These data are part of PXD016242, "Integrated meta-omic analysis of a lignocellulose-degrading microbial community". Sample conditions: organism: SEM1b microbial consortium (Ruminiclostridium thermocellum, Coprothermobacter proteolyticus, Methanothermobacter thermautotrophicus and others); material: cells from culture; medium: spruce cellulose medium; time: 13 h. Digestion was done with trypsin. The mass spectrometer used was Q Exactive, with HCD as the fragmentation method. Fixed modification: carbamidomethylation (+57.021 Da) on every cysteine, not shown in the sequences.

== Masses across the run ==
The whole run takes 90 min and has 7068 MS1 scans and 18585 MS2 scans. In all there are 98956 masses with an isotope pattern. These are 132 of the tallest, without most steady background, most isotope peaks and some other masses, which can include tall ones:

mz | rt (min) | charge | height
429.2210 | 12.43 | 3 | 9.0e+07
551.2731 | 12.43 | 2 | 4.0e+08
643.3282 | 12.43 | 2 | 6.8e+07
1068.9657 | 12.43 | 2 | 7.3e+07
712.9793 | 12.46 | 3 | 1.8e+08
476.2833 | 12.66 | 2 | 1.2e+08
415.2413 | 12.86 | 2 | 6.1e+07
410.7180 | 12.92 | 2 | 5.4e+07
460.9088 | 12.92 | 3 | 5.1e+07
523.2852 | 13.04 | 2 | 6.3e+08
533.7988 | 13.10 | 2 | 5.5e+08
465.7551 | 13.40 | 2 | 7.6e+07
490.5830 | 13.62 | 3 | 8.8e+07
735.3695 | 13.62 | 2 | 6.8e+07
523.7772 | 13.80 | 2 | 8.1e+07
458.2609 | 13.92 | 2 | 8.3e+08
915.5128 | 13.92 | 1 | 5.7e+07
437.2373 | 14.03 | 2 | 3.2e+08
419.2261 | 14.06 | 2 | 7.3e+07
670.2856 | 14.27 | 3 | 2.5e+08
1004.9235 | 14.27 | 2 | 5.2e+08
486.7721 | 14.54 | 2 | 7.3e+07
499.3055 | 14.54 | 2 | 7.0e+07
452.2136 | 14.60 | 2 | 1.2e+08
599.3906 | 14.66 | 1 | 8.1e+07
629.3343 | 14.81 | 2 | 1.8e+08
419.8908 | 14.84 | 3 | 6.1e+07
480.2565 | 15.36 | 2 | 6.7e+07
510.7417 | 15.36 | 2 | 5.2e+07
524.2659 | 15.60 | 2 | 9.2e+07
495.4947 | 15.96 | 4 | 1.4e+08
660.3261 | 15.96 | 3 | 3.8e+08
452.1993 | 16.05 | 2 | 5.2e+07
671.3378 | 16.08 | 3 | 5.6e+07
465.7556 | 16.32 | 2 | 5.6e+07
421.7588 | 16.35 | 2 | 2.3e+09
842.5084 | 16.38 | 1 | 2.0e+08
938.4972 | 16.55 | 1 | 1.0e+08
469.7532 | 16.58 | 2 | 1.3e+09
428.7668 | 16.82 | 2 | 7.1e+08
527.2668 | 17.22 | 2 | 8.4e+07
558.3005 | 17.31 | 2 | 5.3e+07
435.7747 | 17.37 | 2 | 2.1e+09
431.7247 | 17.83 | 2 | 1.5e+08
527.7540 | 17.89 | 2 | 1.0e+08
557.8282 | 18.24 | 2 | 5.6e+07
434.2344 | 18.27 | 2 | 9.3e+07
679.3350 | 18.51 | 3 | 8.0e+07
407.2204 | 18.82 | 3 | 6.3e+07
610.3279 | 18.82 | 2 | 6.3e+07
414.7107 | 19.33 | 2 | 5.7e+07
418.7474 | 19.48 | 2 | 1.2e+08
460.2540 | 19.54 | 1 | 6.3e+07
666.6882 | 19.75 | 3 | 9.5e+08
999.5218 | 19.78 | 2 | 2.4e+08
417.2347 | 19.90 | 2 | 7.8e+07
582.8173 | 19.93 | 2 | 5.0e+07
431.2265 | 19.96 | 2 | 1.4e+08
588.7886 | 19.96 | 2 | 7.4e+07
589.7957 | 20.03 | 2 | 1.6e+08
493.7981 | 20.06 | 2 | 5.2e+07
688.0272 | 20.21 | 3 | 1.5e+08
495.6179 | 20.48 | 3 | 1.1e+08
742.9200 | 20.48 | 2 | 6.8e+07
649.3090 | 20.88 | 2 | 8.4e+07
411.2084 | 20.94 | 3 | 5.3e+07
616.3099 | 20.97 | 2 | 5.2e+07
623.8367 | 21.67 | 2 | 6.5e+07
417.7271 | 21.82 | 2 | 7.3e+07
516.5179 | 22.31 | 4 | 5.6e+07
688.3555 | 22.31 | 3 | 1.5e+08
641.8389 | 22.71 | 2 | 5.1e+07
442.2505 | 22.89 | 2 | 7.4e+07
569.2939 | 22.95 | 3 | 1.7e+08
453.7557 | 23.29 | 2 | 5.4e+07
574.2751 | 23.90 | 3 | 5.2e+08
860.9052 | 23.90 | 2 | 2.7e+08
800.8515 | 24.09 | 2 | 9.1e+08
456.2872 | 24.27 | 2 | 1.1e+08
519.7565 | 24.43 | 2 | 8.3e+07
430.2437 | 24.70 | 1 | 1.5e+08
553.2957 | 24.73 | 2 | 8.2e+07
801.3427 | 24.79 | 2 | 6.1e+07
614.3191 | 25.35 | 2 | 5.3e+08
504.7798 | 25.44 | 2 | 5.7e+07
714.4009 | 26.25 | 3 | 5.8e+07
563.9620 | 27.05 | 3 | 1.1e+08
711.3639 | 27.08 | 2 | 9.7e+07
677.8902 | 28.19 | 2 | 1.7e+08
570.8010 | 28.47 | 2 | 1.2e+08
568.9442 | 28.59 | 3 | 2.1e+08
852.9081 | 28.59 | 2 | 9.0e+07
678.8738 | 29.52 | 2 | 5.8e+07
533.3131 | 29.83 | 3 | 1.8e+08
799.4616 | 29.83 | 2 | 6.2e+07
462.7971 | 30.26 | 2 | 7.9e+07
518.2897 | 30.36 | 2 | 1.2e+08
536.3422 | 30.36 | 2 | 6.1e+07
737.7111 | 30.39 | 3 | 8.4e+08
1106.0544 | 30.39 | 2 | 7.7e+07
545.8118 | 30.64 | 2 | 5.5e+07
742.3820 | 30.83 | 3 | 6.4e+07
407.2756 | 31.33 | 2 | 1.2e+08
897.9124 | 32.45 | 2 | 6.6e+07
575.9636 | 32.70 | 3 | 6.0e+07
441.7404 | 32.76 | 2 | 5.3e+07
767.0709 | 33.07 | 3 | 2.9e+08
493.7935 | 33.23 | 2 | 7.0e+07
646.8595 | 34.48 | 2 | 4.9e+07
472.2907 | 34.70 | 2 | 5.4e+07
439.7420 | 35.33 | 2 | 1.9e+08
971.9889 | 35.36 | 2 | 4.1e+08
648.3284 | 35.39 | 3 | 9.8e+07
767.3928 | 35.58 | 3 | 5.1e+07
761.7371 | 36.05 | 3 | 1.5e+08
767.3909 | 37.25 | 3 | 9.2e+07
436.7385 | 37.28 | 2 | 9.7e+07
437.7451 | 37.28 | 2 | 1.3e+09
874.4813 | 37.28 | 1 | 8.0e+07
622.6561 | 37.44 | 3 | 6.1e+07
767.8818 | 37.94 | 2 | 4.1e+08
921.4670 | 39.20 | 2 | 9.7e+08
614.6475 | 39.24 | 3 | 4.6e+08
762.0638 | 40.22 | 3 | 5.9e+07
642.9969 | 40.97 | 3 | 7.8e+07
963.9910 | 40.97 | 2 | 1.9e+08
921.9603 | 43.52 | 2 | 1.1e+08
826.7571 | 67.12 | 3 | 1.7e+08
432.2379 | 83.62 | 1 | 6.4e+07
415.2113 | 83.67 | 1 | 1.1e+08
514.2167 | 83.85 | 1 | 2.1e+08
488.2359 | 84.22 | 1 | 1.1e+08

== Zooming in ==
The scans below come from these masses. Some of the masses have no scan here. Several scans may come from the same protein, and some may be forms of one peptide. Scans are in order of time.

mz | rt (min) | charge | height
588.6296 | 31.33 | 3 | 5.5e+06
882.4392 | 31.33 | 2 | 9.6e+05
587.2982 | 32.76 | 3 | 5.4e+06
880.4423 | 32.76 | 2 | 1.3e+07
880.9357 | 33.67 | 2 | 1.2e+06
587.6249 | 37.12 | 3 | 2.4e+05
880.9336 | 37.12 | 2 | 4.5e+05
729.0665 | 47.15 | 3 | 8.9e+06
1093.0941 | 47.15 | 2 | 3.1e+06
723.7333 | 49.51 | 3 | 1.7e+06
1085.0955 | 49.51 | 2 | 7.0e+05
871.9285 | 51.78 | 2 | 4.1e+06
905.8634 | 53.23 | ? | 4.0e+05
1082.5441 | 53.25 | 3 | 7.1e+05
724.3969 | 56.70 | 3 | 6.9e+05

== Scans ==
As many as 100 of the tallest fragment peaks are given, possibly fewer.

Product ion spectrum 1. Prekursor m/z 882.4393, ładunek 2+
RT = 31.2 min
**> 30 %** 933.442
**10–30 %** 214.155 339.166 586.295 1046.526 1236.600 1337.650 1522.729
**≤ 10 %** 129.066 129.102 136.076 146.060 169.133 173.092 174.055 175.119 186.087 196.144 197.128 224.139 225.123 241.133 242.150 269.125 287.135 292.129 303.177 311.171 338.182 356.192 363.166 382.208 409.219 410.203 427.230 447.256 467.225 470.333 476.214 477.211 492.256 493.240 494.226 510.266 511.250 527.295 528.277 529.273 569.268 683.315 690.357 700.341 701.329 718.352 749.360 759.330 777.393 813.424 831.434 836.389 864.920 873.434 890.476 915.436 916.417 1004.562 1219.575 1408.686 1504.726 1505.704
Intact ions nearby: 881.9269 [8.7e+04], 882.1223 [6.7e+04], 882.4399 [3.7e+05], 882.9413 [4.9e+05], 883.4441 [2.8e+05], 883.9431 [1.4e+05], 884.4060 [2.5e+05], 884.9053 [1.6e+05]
Ion assignments:
933.442: y8
1046.526: y9
339.166: b3-NH3
1236.600: y10
1337.650: y11
214.155: a2
1522.729: y13
586.295: y5
242.150: b2
303.177: y2
410.203: b4-NH3
511.250: b5-NH3
873.434: precursor-H2O^2+
1408.686: y12
224.139: b2-H2O
356.192: b3
225.123: b2-NH3
836.389: y7
338.182: b3-H2O
427.230: b4
175.119: y1
1219.575: y10-NH3
409.219: b4-H2O
510.266: b5-H2O
916.417: y8-NH3
700.341: b6-H2O
749.360: y6
269.125: int. NAT-H2O
690.357: a6
529.273: y4
813.424: b7-H2O
292.129: int. TW(kyn)
287.135: int. NAT
569.268: y5-NH3
528.277: b5
915.436: y8-H2O
186.087: int. NA
173.092: int. AT
718.352: b6
477.211: int. NATW(kyn)
136.076: immonium Y
831.434: b7
701.329: b6-NH3
1505.704: y13-NH3
363.166: int. ATW(kyn)
467.225: y8^2+
1504.726: y13-H2O
Candidate peptides:
* QLNATW(kyn)LPSYGPEQR (90%)
Protein: Ketoisovalerate oxidoreductase subunit VorA (VOR) (2-oxoisovalerate oxidoreductase alpha chain) (2-oxoisovalerateferredoxin reductase subunit alpha) (COPRO5265_0787, B5Y8N7, Coprothermobacter proteolyticus)

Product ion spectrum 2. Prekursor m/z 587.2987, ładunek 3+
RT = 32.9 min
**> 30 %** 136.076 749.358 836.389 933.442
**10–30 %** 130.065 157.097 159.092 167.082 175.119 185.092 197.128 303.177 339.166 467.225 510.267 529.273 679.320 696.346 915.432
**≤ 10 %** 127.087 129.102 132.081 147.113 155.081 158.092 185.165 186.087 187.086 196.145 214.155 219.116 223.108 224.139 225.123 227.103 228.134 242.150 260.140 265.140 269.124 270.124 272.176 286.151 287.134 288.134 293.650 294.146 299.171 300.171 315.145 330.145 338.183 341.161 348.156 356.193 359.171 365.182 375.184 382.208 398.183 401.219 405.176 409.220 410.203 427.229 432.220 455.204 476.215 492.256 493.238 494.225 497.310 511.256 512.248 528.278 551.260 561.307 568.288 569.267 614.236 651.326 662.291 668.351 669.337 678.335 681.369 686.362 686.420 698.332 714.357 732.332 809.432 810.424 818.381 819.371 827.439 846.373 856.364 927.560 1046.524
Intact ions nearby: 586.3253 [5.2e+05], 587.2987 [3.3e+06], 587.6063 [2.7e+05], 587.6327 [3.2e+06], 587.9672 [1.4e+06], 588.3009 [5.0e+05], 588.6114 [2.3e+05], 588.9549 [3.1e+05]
Against scan 1, the neutral mass is about 3.99 Da lighter. Recurring here: scan 1's y1, y2, y4, y6, y7, y8, y8^2+ and y9. Shifted by that mass: that scan's b6 to 714.357, b7 to 827.439.
Ion assignments:
933.442: y8
836.389: y7
749.358: y6
136.076: immonium Y
467.225: y8^2+
529.273: y4
159.092: immonium W
303.177: y2
185.092: int. PS
915.432: y8-H2O
339.166: b3-NH3
157.097: int. PS-CO
696.346: b6-H2O
510.267: b5-H2O
175.119: y1
167.082: int. PS-H2O
242.150: b2
269.124: int. NAT-H2O
714.357: b6
288.134: int. TW
265.140: y4^2+
528.278: b5
410.203: b4-NH3
569.267: y5-NH3
214.155: a2
809.432: b7-H2O
286.151: y2-NH3
409.220: b4-H2O
228.134: int. LN
356.193: b3
512.248: y4-NH3
827.439: b7
427.229: b4
511.256: b5-NH3
225.123: b2-NH3
330.145: int. PSY-H2O
338.183: b3-H2O
158.092: y1-NH3
186.087: int. NA
224.139: b2-H2O
568.288: y5-H2O
260.140: int. TW-CO
272.176: int. WL-CO
432.220: y3
405.176: int. PSYG
359.171: int. ATW
155.081: int. GP
227.103: int. PE
818.381: y7-H2O
686.362: a6
270.124: int. TW-H2O
300.171: int. WL
293.650: y5^2+
348.156: int. PSY
341.161: int. ATW-H2O
299.171: int. LNA
127.087: int. GP-CO
287.134: int. NAT
732.332: y6-NH3
375.184: y6^2+
401.219: int. TWL
1046.524: y9
819.371: y7-NH3
Candidate peptides:
* QLNATWLPSYGPEQR (99%)
Protein: Ketoisovalerate oxidoreductase subunit VorA (VOR) (2-oxoisovalerate oxidoreductase alpha chain) (2-oxoisovalerateferredoxin reductase subunit alpha) (COPRO5265_0787, B5Y8N7, Coprothermobacter proteolyticus)

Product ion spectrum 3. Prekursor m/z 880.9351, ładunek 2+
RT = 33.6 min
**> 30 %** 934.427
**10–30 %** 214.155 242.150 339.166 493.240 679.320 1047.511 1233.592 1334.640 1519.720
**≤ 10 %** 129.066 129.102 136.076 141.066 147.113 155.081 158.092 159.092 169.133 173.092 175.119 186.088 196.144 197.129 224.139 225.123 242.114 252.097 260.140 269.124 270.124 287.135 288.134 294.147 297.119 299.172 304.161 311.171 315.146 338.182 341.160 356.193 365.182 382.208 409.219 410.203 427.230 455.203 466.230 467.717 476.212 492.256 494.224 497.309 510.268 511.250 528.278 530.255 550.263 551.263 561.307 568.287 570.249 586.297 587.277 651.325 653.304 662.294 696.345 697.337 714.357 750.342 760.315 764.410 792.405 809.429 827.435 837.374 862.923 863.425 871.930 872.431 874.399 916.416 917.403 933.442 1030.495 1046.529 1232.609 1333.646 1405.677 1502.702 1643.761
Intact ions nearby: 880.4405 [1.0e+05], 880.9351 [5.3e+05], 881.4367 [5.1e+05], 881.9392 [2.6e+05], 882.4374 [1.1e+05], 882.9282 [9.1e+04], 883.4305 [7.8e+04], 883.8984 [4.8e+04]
Relative to scan 2, this peptide measures about 0.98 Da heavier. Shared peaks include scan 2's b2, b3, b4, b5, b6, b7 and y1. Moved by the same mass: that scan's y2 to 304.161, y4 to 530.255, y6 to 750.342, y7 to 837.374, y8 to 934.427.
Ion assignments:
934.427: y8
1047.511: y9
1233.592: y10
1334.640: y11
339.166: b3-NH3
1519.720: y13
214.155: a2
242.150: b2
872.431: precursor-H2O^2+ M+1
1405.677: y12
511.250: b5-NH3
304.161: y2
587.277: y5
175.119: y1
871.930: precursor-H2O^2+
356.193: b3
410.203: b4-NH3
510.268: b5-H2O
225.123: b2-NH3
338.182: b3-H2O
696.345: b6-H2O
409.219: b4-H2O
224.139: b2-H2O
136.076: immonium Y
809.429: b7-H2O
427.230: b4
917.403: y8-NH3
159.092: immonium W
750.342: y6
837.374: y7
916.416: y8-H2O
530.255: y4
186.088: int. NA
288.134: int. TW
287.135: y2-NH3
570.249: y5-NH3
697.337: b6-NH3
528.278: b5
714.357: b6
155.081: int. GP
1502.702: y13-NH3
299.172: int. LNA
270.124: int. TW-H2O
173.092: int. AT
158.092: y1-NH3
467.717: y8^2+
260.140: int. TW-CO
827.435: b7
Candidate peptides:
* QLNATWLPSYGPEQ(deam)R (99%)
Protein: Ketoisovalerate oxidoreductase subunit VorA (VOR) (2-oxoisovalerate oxidoreductase alpha chain) (2-oxoisovalerateferredoxin reductase subunit alpha) (COPRO5265_0787, B5Y8N7, Coprothermobacter proteolyticus)

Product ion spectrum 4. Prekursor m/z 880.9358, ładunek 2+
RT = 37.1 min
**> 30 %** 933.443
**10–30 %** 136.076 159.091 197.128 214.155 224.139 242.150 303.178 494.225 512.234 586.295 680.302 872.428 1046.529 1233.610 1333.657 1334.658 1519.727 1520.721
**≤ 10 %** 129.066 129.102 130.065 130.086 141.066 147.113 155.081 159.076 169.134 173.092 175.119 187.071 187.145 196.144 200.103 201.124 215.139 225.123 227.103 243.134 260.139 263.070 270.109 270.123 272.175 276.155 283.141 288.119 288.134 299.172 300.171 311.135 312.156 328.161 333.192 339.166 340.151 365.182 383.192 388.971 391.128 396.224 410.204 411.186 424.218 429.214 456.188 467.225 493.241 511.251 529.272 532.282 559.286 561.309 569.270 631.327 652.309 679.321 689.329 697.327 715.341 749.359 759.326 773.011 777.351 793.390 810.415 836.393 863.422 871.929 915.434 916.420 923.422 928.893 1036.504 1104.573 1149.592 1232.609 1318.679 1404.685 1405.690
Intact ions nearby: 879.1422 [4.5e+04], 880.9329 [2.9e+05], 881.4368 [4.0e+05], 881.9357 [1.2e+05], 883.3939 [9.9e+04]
Same precursor as scan 3, but 4 min later. A modification may sit on another residue here, which would move the fragments between the two sites. The peaks in common include scan 3's b2, y1 and y13.
Ion assignments:
933.443: y8
1046.529: y9
214.155: a2
872.428: precursor-NH3^2+
1334.658: y11 M+1
1333.657: y11
586.295: y5
242.150: b2
136.076: immonium Y
159.091: immonium W
224.139: b2-H2O
1519.727: y13
512.234: b5-NH3
303.178: y2
339.166: b3-H2O
411.186: b4-NH3
288.134: int. TW
175.119: y1
159.076: int. N(deam)A-CO
270.109: int. N(deam)AT-H2O
225.123: b2-NH3
871.929: precursor-H2O^2+
410.204: b4-H2O
836.393: y7
288.119: int. N(deam)AT
916.420: y8-NH3
467.225: y8^2+
697.327: b6-H2O
569.270: y5-NH3
810.415: b7-H2O
1404.685: y12
260.139: int. TW-CO
749.359: y6
270.123: int. TW-H2O
187.071: int. N(deam)A
155.081: int. GP
915.434: y8-H2O
300.171: int. WL
173.092: int. AT
511.251: b5-H2O
340.151: b3-NH3
715.341: b6
272.175: int. WL-CO
227.103: int. PE
Candidate peptides:
* QLN(deam)ATWLPSYGPEQR (98%)
Protein: Ketoisovalerate oxidoreductase subunit VorA (VOR) (2-oxoisovalerate oxidoreductase alpha chain) (2-oxoisovalerateferredoxin reductase subunit alpha) (COPRO5265_0787, B5Y8N7, Coprothermobacter proteolyticus)

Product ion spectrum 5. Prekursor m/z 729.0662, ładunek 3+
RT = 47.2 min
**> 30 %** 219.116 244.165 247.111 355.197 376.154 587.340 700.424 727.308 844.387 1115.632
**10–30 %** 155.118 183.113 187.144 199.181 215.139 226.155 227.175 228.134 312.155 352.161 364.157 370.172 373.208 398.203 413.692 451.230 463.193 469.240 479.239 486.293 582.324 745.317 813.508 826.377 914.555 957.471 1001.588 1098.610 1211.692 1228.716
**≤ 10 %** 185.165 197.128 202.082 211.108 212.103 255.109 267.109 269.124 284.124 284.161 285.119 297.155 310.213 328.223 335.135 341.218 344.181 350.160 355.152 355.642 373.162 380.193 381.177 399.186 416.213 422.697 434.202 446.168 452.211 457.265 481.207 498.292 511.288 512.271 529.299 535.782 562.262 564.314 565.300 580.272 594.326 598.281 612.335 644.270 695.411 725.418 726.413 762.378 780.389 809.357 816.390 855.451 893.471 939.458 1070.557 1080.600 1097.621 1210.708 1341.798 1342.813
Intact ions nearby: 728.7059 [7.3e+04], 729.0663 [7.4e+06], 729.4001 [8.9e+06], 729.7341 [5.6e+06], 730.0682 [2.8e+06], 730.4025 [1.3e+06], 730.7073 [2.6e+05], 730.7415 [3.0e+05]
Ion assignments:
244.165: y2
844.387: b8
355.197: y3-H2O
376.154: b3
1115.632: y10
700.424: y6
247.111: b2
219.116: a2
727.308: b7-H2O
587.340: y5
826.377: b8-H2O
957.471: b9
1001.588: y9
745.317: b7
813.508: y7
914.555: y8
1228.716: y11
373.208: y3
486.293: y4
582.324: int. PNGTVI
312.155: b3-CH4SO
215.139: int. TL
183.113: b2-CH4SO
469.240: int. PNGTV
228.134: int. LN
226.155: y2-H2O
1211.692: y11-NH3
199.181: int. IL-CO
370.172: int. PNGT
1098.610: y10-NH3
187.144: int. TL-CO
227.175: int. IL
269.124: int. PNG
310.213: int. TLI-H2O
644.270: b6
344.181: int. TLE
780.389: b8-CH4SO
1097.621: y10-H2O
580.272: b6-CH4SO
328.223: int. TLI
212.103: int. PN
939.458: b9-H2O
457.265: int. ITLE
202.082: int. NS
416.213: int. LNST
341.218: int. ILN
197.128: int. TL-H2O
893.471: b9-CH4SO
1341.798: y12
1070.557: b10
1210.708: y11-H2O
816.390: a8
Candidate peptides:
* M(ox)VEPNGTVILNSTLITLEPK (99%)
Protein: Ketoisovalerate oxidoreductase subunit VorA (VOR) (2-oxoisovalerate oxidoreductase alpha chain) (2-oxoisovalerateferredoxin reductase subunit alpha) (COPRO5265_0787, B5Y8N7, Coprothermobacter proteolyticus)

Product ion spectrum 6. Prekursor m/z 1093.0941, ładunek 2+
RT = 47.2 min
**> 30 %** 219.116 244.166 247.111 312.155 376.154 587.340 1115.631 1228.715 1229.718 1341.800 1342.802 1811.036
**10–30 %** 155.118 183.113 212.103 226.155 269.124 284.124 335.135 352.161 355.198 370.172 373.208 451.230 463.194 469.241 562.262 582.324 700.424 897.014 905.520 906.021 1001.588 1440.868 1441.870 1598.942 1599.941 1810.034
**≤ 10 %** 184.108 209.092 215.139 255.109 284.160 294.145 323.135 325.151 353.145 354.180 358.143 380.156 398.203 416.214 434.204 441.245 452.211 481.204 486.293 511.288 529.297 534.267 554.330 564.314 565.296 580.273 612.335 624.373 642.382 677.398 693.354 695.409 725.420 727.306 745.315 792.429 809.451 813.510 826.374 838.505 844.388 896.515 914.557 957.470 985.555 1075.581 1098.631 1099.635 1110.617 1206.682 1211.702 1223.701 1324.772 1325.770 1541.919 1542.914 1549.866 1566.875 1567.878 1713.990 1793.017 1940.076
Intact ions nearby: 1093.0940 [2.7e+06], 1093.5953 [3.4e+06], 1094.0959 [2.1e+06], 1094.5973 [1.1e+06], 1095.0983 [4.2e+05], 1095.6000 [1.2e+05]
Same neutral mass as scan 5, in a different charge state and at about the same time. Shared peaks include that scan's y5, y6, y7, y8, y9, y10, y11 and y12.
Ion assignments:
376.154: b3
247.111: b2
244.166: y2
1811.036: y17 M+1
219.116: a2
1342.802: y12 M+1
1229.718: y11 M+1
1228.715: y11
312.155: b3-CH4SO
1341.800: y12
587.340: y5
1115.631: y10
1810.034: y17
183.113: b2-CH4SO
355.198: y3-H2O
906.021: y17^2+ M+1
370.172: int. PNGT
1441.870: y13 M+1
269.124: int. PNG
582.324: int. PNGTVI
469.241: int. PNGTV
212.103: int. PN
1440.868: y13
1599.941: y15 M+1
1001.588: y9
897.014: y17-NH3^2+
905.520: y17^2+
700.424: y6
373.208: y3
226.155: y2-H2O
1598.942: y15
486.293: y4
1793.017: y17-NH3
358.143: b3-H2O
1542.914: y14 M+1
580.273: b6-CH4SO
813.510: y7
914.557: y8
896.515: y17-H2O^2+
1541.919: y14
844.388: b8
184.108: int. PN-CO
215.139: int. TL
1325.770: y12-NH3 M+1
745.315: b7
1324.772: y12-NH3
416.214: int. LNST
826.374: b8-H2O
727.306: b7-H2O
957.470: b9
Candidate peptides:
* M(ox)VEPNGTVILNSTLITLEPK (99%)
Protein: Ketoisovalerate oxidoreductase subunit VorA (VOR) (2-oxoisovalerate oxidoreductase alpha chain) (2-oxoisovalerateferredoxin reductase subunit alpha) (COPRO5265_0787, B5Y8N7, Coprothermobacter proteolyticus)

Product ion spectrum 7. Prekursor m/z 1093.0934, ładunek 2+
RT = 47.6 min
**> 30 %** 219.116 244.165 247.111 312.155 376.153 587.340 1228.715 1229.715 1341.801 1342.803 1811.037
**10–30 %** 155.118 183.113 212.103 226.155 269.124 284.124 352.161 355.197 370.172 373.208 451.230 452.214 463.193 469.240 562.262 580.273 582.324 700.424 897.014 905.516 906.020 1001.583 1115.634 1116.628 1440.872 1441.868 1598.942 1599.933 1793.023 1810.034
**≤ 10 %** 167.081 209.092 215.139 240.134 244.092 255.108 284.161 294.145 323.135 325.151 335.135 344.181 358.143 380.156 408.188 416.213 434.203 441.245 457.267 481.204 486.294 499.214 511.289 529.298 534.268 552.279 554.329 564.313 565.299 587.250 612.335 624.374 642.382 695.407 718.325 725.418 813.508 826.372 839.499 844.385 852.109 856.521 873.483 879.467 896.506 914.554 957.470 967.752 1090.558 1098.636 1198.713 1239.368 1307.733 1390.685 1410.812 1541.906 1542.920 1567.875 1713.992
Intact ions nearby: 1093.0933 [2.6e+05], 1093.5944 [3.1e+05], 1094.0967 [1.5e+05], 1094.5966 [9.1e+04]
The same precursor as scan 6 and at about the same time. Recurring here: scan 6's y10, y11, y12, y13, y14, y15, y17 and y17^2+.
Ion assignments:
376.153: b3
247.111: b2
244.165: y2
219.116: a2
1811.037: y17 M+1
1229.715: y11 M+1
312.155: b3-CH4SO
1228.715: y11
1342.803: y12 M+1
1341.801: y12
587.340: y5
1116.628: y10 M+1
1115.634: y10
1810.034: y17
906.020: y17^2+ M+1
183.113: b2-CH4SO
355.197: y3-H2O
1441.868: y13 M+1
370.172: int. PNGT
582.324: int. PNGTVI
469.240: int. PNGTV
1599.933: y15 M+1
269.124: int. PNG
1440.872: y13
905.516: y17^2+
212.103: int. PN
1001.583: y9
897.014: y17-NH3^2+
1598.942: y15
700.424: y6
580.273: b6-CH4SO
226.155: y2-H2O
373.208: y3
813.508: y7
844.385: b8
215.139: int. TL
914.554: y8
358.143: b3-H2O
486.294: y4
826.372: b8-H2O
957.470: b9
1541.906: y14
457.267: int. ITLE
416.213: int. LNST
587.250: b5
896.506: y17-H2O^2+
344.181: int. TLE
Candidate peptides:
* M(ox)VEPNGTVILNSTLITLEPK (99%)
Protein: Ketoisovalerate oxidoreductase subunit VorA (VOR) (2-oxoisovalerate oxidoreductase alpha chain) (2-oxoisovalerateferredoxin reductase subunit alpha) (COPRO5265_0787, B5Y8N7, Coprothermobacter proteolyticus)

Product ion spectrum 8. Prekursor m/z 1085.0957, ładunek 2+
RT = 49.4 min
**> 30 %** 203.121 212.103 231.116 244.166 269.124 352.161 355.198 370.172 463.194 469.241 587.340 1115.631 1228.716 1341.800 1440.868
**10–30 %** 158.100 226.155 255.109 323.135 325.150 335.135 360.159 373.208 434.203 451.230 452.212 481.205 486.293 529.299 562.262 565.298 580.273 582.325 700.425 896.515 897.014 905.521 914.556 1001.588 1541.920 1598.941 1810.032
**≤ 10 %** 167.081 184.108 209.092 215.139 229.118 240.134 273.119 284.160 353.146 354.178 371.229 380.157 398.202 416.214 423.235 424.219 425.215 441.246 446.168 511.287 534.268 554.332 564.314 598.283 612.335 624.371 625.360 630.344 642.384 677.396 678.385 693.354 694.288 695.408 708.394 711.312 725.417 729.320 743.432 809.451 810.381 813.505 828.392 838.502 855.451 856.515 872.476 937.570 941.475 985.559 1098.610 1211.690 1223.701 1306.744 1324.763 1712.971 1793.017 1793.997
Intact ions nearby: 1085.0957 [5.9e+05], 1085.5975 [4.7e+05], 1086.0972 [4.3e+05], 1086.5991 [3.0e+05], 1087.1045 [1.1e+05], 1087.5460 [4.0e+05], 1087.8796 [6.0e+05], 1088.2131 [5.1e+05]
Relative to scan 7, the neutral mass is about 16.00 Da lighter. The peaks in common include that scan's y10, y11, y12, y13, y14, y15, y17 and y17^2+. Shifted by that mass: that scan's b2 to 231.116, b3 to 360.159, b8 to 828.392, b9 to 941.475.
Ion assignments:
244.166: y2
1228.716: y11
203.121: a2
1341.800: y12
1115.631: y10
587.340: y5
231.116: b2
355.198: y3-H2O
1440.868: y13
370.172: int. PNGT
212.103: int. PN
469.241: int. PNGTV
269.124: int. PNG
582.325: int. PNGTVI
905.521: y17^2+
1810.032: y17
1001.588: y9
360.159: b3
1598.941: y15
700.425: y6
897.014: y17-NH3^2+
486.293: y4
226.155: y2-H2O
914.556: y8
373.208: y3
896.515: y17-H2O^2+
255.109: int. NGT-H2O
1541.920: y14
711.312: b7-H2O
813.505: y7
1324.763: y12-NH3
828.392: b8
215.139: int. TL
1098.610: y10-NH3
416.214: int. LNST
1793.017: y17-NH3
229.118: int. VE
810.381: b8-H2O
729.320: b7
1712.971: y16
941.475: b9
184.108: int. PN-CO
1211.690: y11-NH3
273.119: int. NGT
371.229: int. GTVI
Candidate peptides:
* MVEPNGTVILNSTLITLEPK (99%)
Protein: Ketoisovalerate oxidoreductase subunit VorA (VOR) (2-oxoisovalerate oxidoreductase alpha chain) (2-oxoisovalerateferredoxin reductase subunit alpha) (COPRO5265_0787, B5Y8N7, Coprothermobacter proteolyticus)

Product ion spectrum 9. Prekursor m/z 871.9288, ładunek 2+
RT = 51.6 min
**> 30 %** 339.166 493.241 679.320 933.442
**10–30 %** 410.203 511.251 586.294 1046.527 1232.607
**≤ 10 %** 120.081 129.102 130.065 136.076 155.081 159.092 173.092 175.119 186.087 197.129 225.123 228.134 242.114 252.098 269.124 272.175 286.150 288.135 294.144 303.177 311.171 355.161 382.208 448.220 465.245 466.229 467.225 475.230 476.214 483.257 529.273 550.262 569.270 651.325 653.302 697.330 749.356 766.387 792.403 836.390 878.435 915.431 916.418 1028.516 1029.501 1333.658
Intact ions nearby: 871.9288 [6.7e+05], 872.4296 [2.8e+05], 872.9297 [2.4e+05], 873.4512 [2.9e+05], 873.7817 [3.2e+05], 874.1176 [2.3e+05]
Compared with scan 2, the neutral mass is about 17.03 Da lighter. Recurring here: scan 2's y1, y2, y4, y6, y7, y8, y8^2+ and y9. Moved by the same mass: scan 2's b2 to 225.123, b3 to 339.166, b4 to 410.203, b5 to 511.251, b6 to 697.330.
Ion assignments:
933.442: y8
493.241: b5-H2O
679.320: b6-H2O
339.166: b3
1046.527: y9
511.251: b5
410.203: b4
1232.607: y10
586.294: y5
303.177: y2
749.356: y6
1333.658: y11
382.208: a4
467.225: y8^2+
225.123: b2
175.119: y1
836.390: y7
915.431: y8-H2O
197.129: a2
916.418: y8-NH3
159.092: immonium W
136.076: immonium Y
288.135: int. TW
529.273: y4
173.092: int. AT
483.257: a5
792.403: b7-H2O
697.330: b6
1029.501: y9-NH3
186.087: int. NA
569.270: y5-NH3
1028.516: y9-H2O
228.134: int. LN
286.150: y2-NH3
311.171: a3
155.081: int. GP
355.161: int. PEQ
Candidate peptides:
* (pyro)-QLNATWLPSYGPEQR (99%)
Protein: Ketoisovalerate oxidoreductase subunit VorA (VOR) (2-oxoisovalerate oxidoreductase alpha chain) (2-oxoisovalerateferredoxin reductase subunit alpha) (COPRO5265_0787, B5Y8N7, Coprothermobacter proteolyticus)

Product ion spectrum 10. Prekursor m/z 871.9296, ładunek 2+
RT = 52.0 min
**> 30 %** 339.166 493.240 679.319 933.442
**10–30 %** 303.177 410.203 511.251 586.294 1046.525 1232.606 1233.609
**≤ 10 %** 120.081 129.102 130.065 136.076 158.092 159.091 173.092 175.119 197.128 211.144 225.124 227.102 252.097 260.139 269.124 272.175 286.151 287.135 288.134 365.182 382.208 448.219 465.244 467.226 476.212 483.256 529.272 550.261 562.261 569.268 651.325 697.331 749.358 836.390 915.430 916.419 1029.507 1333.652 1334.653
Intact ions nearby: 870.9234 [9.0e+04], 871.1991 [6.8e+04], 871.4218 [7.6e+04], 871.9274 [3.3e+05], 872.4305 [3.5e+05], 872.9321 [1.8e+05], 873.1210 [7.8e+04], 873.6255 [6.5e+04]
The same precursor as scan 9 and at about the same time. The peaks in common include that scan's y5, y6, y7, y8, y8^2+, y9, y10 and y11.
Ion assignments:
933.442: y8
493.240: b5-H2O
679.319: b6-H2O
339.166: b3
511.251: b5
1046.525: y9
410.203: b4
1233.609: y10 M+1
586.294: y5
303.177: y2
1232.606: y10
269.124: int. NAT-H2O
136.076: immonium Y
467.226: y8^2+
175.119: y1
197.128: a2
225.124: b2
288.134: int. TW
159.091: immonium W
382.208: a4
749.358: y6
916.419: y8-NH3
1334.653: y11 M+1
836.390: y7
529.272: y4
915.430: y8-H2O
1333.652: y11
173.092: int. AT
569.268: y5-NH3
287.135: int. NAT
697.331: b6
483.256: a5
227.102: int. PE
158.092: y1-NH3
260.139: int. TW-CO
286.151: y2-NH3
1029.507: y9-NH3
211.144: int. LP
Candidate peptides:
* (pyro)-QLNATWLPSYGPEQR (99%)
Protein: Ketoisovalerate oxidoreductase subunit VorA (VOR) (2-oxoisovalerate oxidoreductase alpha chain) (2-oxoisovalerateferredoxin reductase subunit alpha) (COPRO5265_0787, B5Y8N7, Coprothermobacter proteolyticus)

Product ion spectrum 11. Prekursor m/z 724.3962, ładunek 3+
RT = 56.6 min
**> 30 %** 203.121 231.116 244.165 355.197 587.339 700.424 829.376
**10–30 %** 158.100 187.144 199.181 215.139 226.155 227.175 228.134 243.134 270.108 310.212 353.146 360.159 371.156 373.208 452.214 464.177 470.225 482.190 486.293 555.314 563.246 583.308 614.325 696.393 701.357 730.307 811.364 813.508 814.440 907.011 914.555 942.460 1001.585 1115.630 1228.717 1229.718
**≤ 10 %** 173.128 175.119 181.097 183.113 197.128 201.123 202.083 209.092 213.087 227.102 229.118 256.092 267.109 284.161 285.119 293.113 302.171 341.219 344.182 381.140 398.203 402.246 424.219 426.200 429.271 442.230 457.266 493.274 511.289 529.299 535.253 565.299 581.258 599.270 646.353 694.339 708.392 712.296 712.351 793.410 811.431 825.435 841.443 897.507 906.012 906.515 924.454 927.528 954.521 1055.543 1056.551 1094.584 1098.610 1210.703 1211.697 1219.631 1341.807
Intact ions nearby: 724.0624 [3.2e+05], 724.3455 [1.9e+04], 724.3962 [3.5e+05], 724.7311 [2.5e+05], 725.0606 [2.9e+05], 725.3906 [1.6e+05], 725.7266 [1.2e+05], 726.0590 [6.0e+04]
Ion assignments:
244.165: y2
203.121: a2
231.116: b2
700.424: y6
355.197: y3-H2O
587.339: y5
829.376: b8
583.308: int. PN(deam)GTVI
360.159: b3
942.460: b9
1115.630: y10
813.508: y7
470.225: int. PN(deam)GTV
215.139: int. TL
1001.585: y9
914.555: y8
199.181: int. IL-CO
187.144: int. TL-CO
811.364: b8-H2O
371.156: int. PN(deam)GT
227.175: int. IL
486.293: y4
373.208: y3
730.307: b7
226.155: y2-H2O
243.134: int. LE
1229.718: y11 M+1
1228.717: y11
907.011: y17^2+ M+2
270.108: int. PN(deam)G
228.134: int. LN
229.118: int. VE
284.161: int. STL-H2O
344.182: int. TLE
209.092: int. EP-H2O
712.296: b7-H2O
1056.551: b10 M+1
201.123: int. TV
906.515: y17^2+ M+1
1098.610: y10-NH3
457.266: int. ITLE
173.128: int. TV-CO
924.454: b9-H2O
197.128: int. TL-H2O
1341.807: y12
1211.697: y11-NH3
906.012: y17^2+
202.083: int. NS
213.087: int. PN(deam)
341.219: int. ILN
183.113: int. TV-H2O
429.271: int. TLIT
227.102: int. EP
1210.703: y11-H2O
1055.543: b10
302.171: int. STL
897.507: y17-NH3^2+
Candidate peptides:
* MVEPN(deam)GTVILNSTLITLEPK at M+1 (90%)
Protein: Ketoisovalerate oxidoreductase subunit VorA (VOR) (2-oxoisovalerate oxidoreductase alpha chain) (2-oxoisovalerateferredoxin reductase subunit alpha) (COPRO5265_0787, B5Y8N7, Coprothermobacter proteolyticus)

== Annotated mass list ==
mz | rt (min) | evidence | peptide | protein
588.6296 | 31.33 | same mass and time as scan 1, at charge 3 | QLNATW(kyn)LPSYGPEQR | Ketoisovalerate oxidoreductase subunit VorA (VOR) (2-oxoisovalerate oxidoreductase alpha chain) (2-oxoisovalerateferredoxin reductase subunit alpha) (B5Y8N7)
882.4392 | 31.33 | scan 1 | QLNATW(kyn)LPSYGPEQR | Ketoisovalerate oxidoreductase subunit VorA (VOR) (2-oxoisovalerate oxidoreductase alpha chain) (2-oxoisovalerateferredoxin reductase subunit alpha) (B5Y8N7)
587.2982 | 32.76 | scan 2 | QLNATWLPSYGPEQR | Ketoisovalerate oxidoreductase subunit VorA (VOR) (2-oxoisovalerate oxidoreductase alpha chain) (2-oxoisovalerateferredoxin reductase subunit alpha) (B5Y8N7)
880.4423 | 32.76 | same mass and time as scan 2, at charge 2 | QLNATWLPSYGPEQR | Ketoisovalerate oxidoreductase subunit VorA (VOR) (2-oxoisovalerate oxidoreductase alpha chain) (2-oxoisovalerateferredoxin reductase subunit alpha) (B5Y8N7)
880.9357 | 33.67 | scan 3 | QLNATWLPSYGPEQ(deam)R | Ketoisovalerate oxidoreductase subunit VorA (VOR) (2-oxoisovalerate oxidoreductase alpha chain) (2-oxoisovalerateferredoxin reductase subunit alpha) (B5Y8N7)
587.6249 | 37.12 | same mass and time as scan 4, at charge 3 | QLN(deam)ATWLPSYGPEQR | Ketoisovalerate oxidoreductase subunit VorA (VOR) (2-oxoisovalerate oxidoreductase alpha chain) (2-oxoisovalerateferredoxin reductase subunit alpha) (B5Y8N7)
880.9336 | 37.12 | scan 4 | QLN(deam)ATWLPSYGPEQR | Ketoisovalerate oxidoreductase subunit VorA (VOR) (2-oxoisovalerate oxidoreductase alpha chain) (2-oxoisovalerateferredoxin reductase subunit alpha) (B5Y8N7)
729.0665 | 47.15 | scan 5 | M(ox)VEPNGTVILNSTLITLEPK | Ketoisovalerate oxidoreductase subunit VorA (VOR) (2-oxoisovalerate oxidoreductase alpha chain) (2-oxoisovalerateferredoxin reductase subunit alpha) (B5Y8N7)
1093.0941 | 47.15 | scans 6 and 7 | M(ox)VEPNGTVILNSTLITLEPK | Ketoisovalerate oxidoreductase subunit VorA (VOR) (2-oxoisovalerate oxidoreductase alpha chain) (2-oxoisovalerateferredoxin reductase subunit alpha) (B5Y8N7)
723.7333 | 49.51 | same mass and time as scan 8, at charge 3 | MVEPNGTVILNSTLITLEPK | Ketoisovalerate oxidoreductase subunit VorA (VOR) (2-oxoisovalerate oxidoreductase alpha chain) (2-oxoisovalerateferredoxin reductase subunit alpha) (B5Y8N7)
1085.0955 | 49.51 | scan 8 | MVEPNGTVILNSTLITLEPK | Ketoisovalerate oxidoreductase subunit VorA (VOR) (2-oxoisovalerate oxidoreductase alpha chain) (2-oxoisovalerateferredoxin reductase subunit alpha) (B5Y8N7)
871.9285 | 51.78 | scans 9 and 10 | (pyro)-QLNATWLPSYGPEQR | Ketoisovalerate oxidoreductase subunit VorA (VOR) (2-oxoisovalerate oxidoreductase alpha chain) (2-oxoisovalerateferredoxin reductase subunit alpha) (B5Y8N7)
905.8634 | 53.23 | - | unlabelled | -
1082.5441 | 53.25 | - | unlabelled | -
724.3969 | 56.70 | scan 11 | MVEPN(deam)GTVILNSTLITLEPK at M+1 | Ketoisovalerate oxidoreductase subunit VorA (VOR) (2-oxoisovalerate oxidoreductase alpha chain) (2-oxoisovalerateferredoxin reductase subunit alpha) (B5Y8N7)

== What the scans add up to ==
- Scans 1, 2, 3, 4, 5, 6, 7, 8, 9, 10 and 11: 2 peptides of Ketoisovalerate oxidoreductase subunit VorA (VOR) (2-oxoisovalerate oxidoreductase alpha chain) (2-oxoisovalerateferredoxin reductase subunit alpha) (COPRO5265_0787, B5Y8N7, Coprothermobacter proteolyticus). These scans cover residues 30-44 and 84-103 of its 182 residues.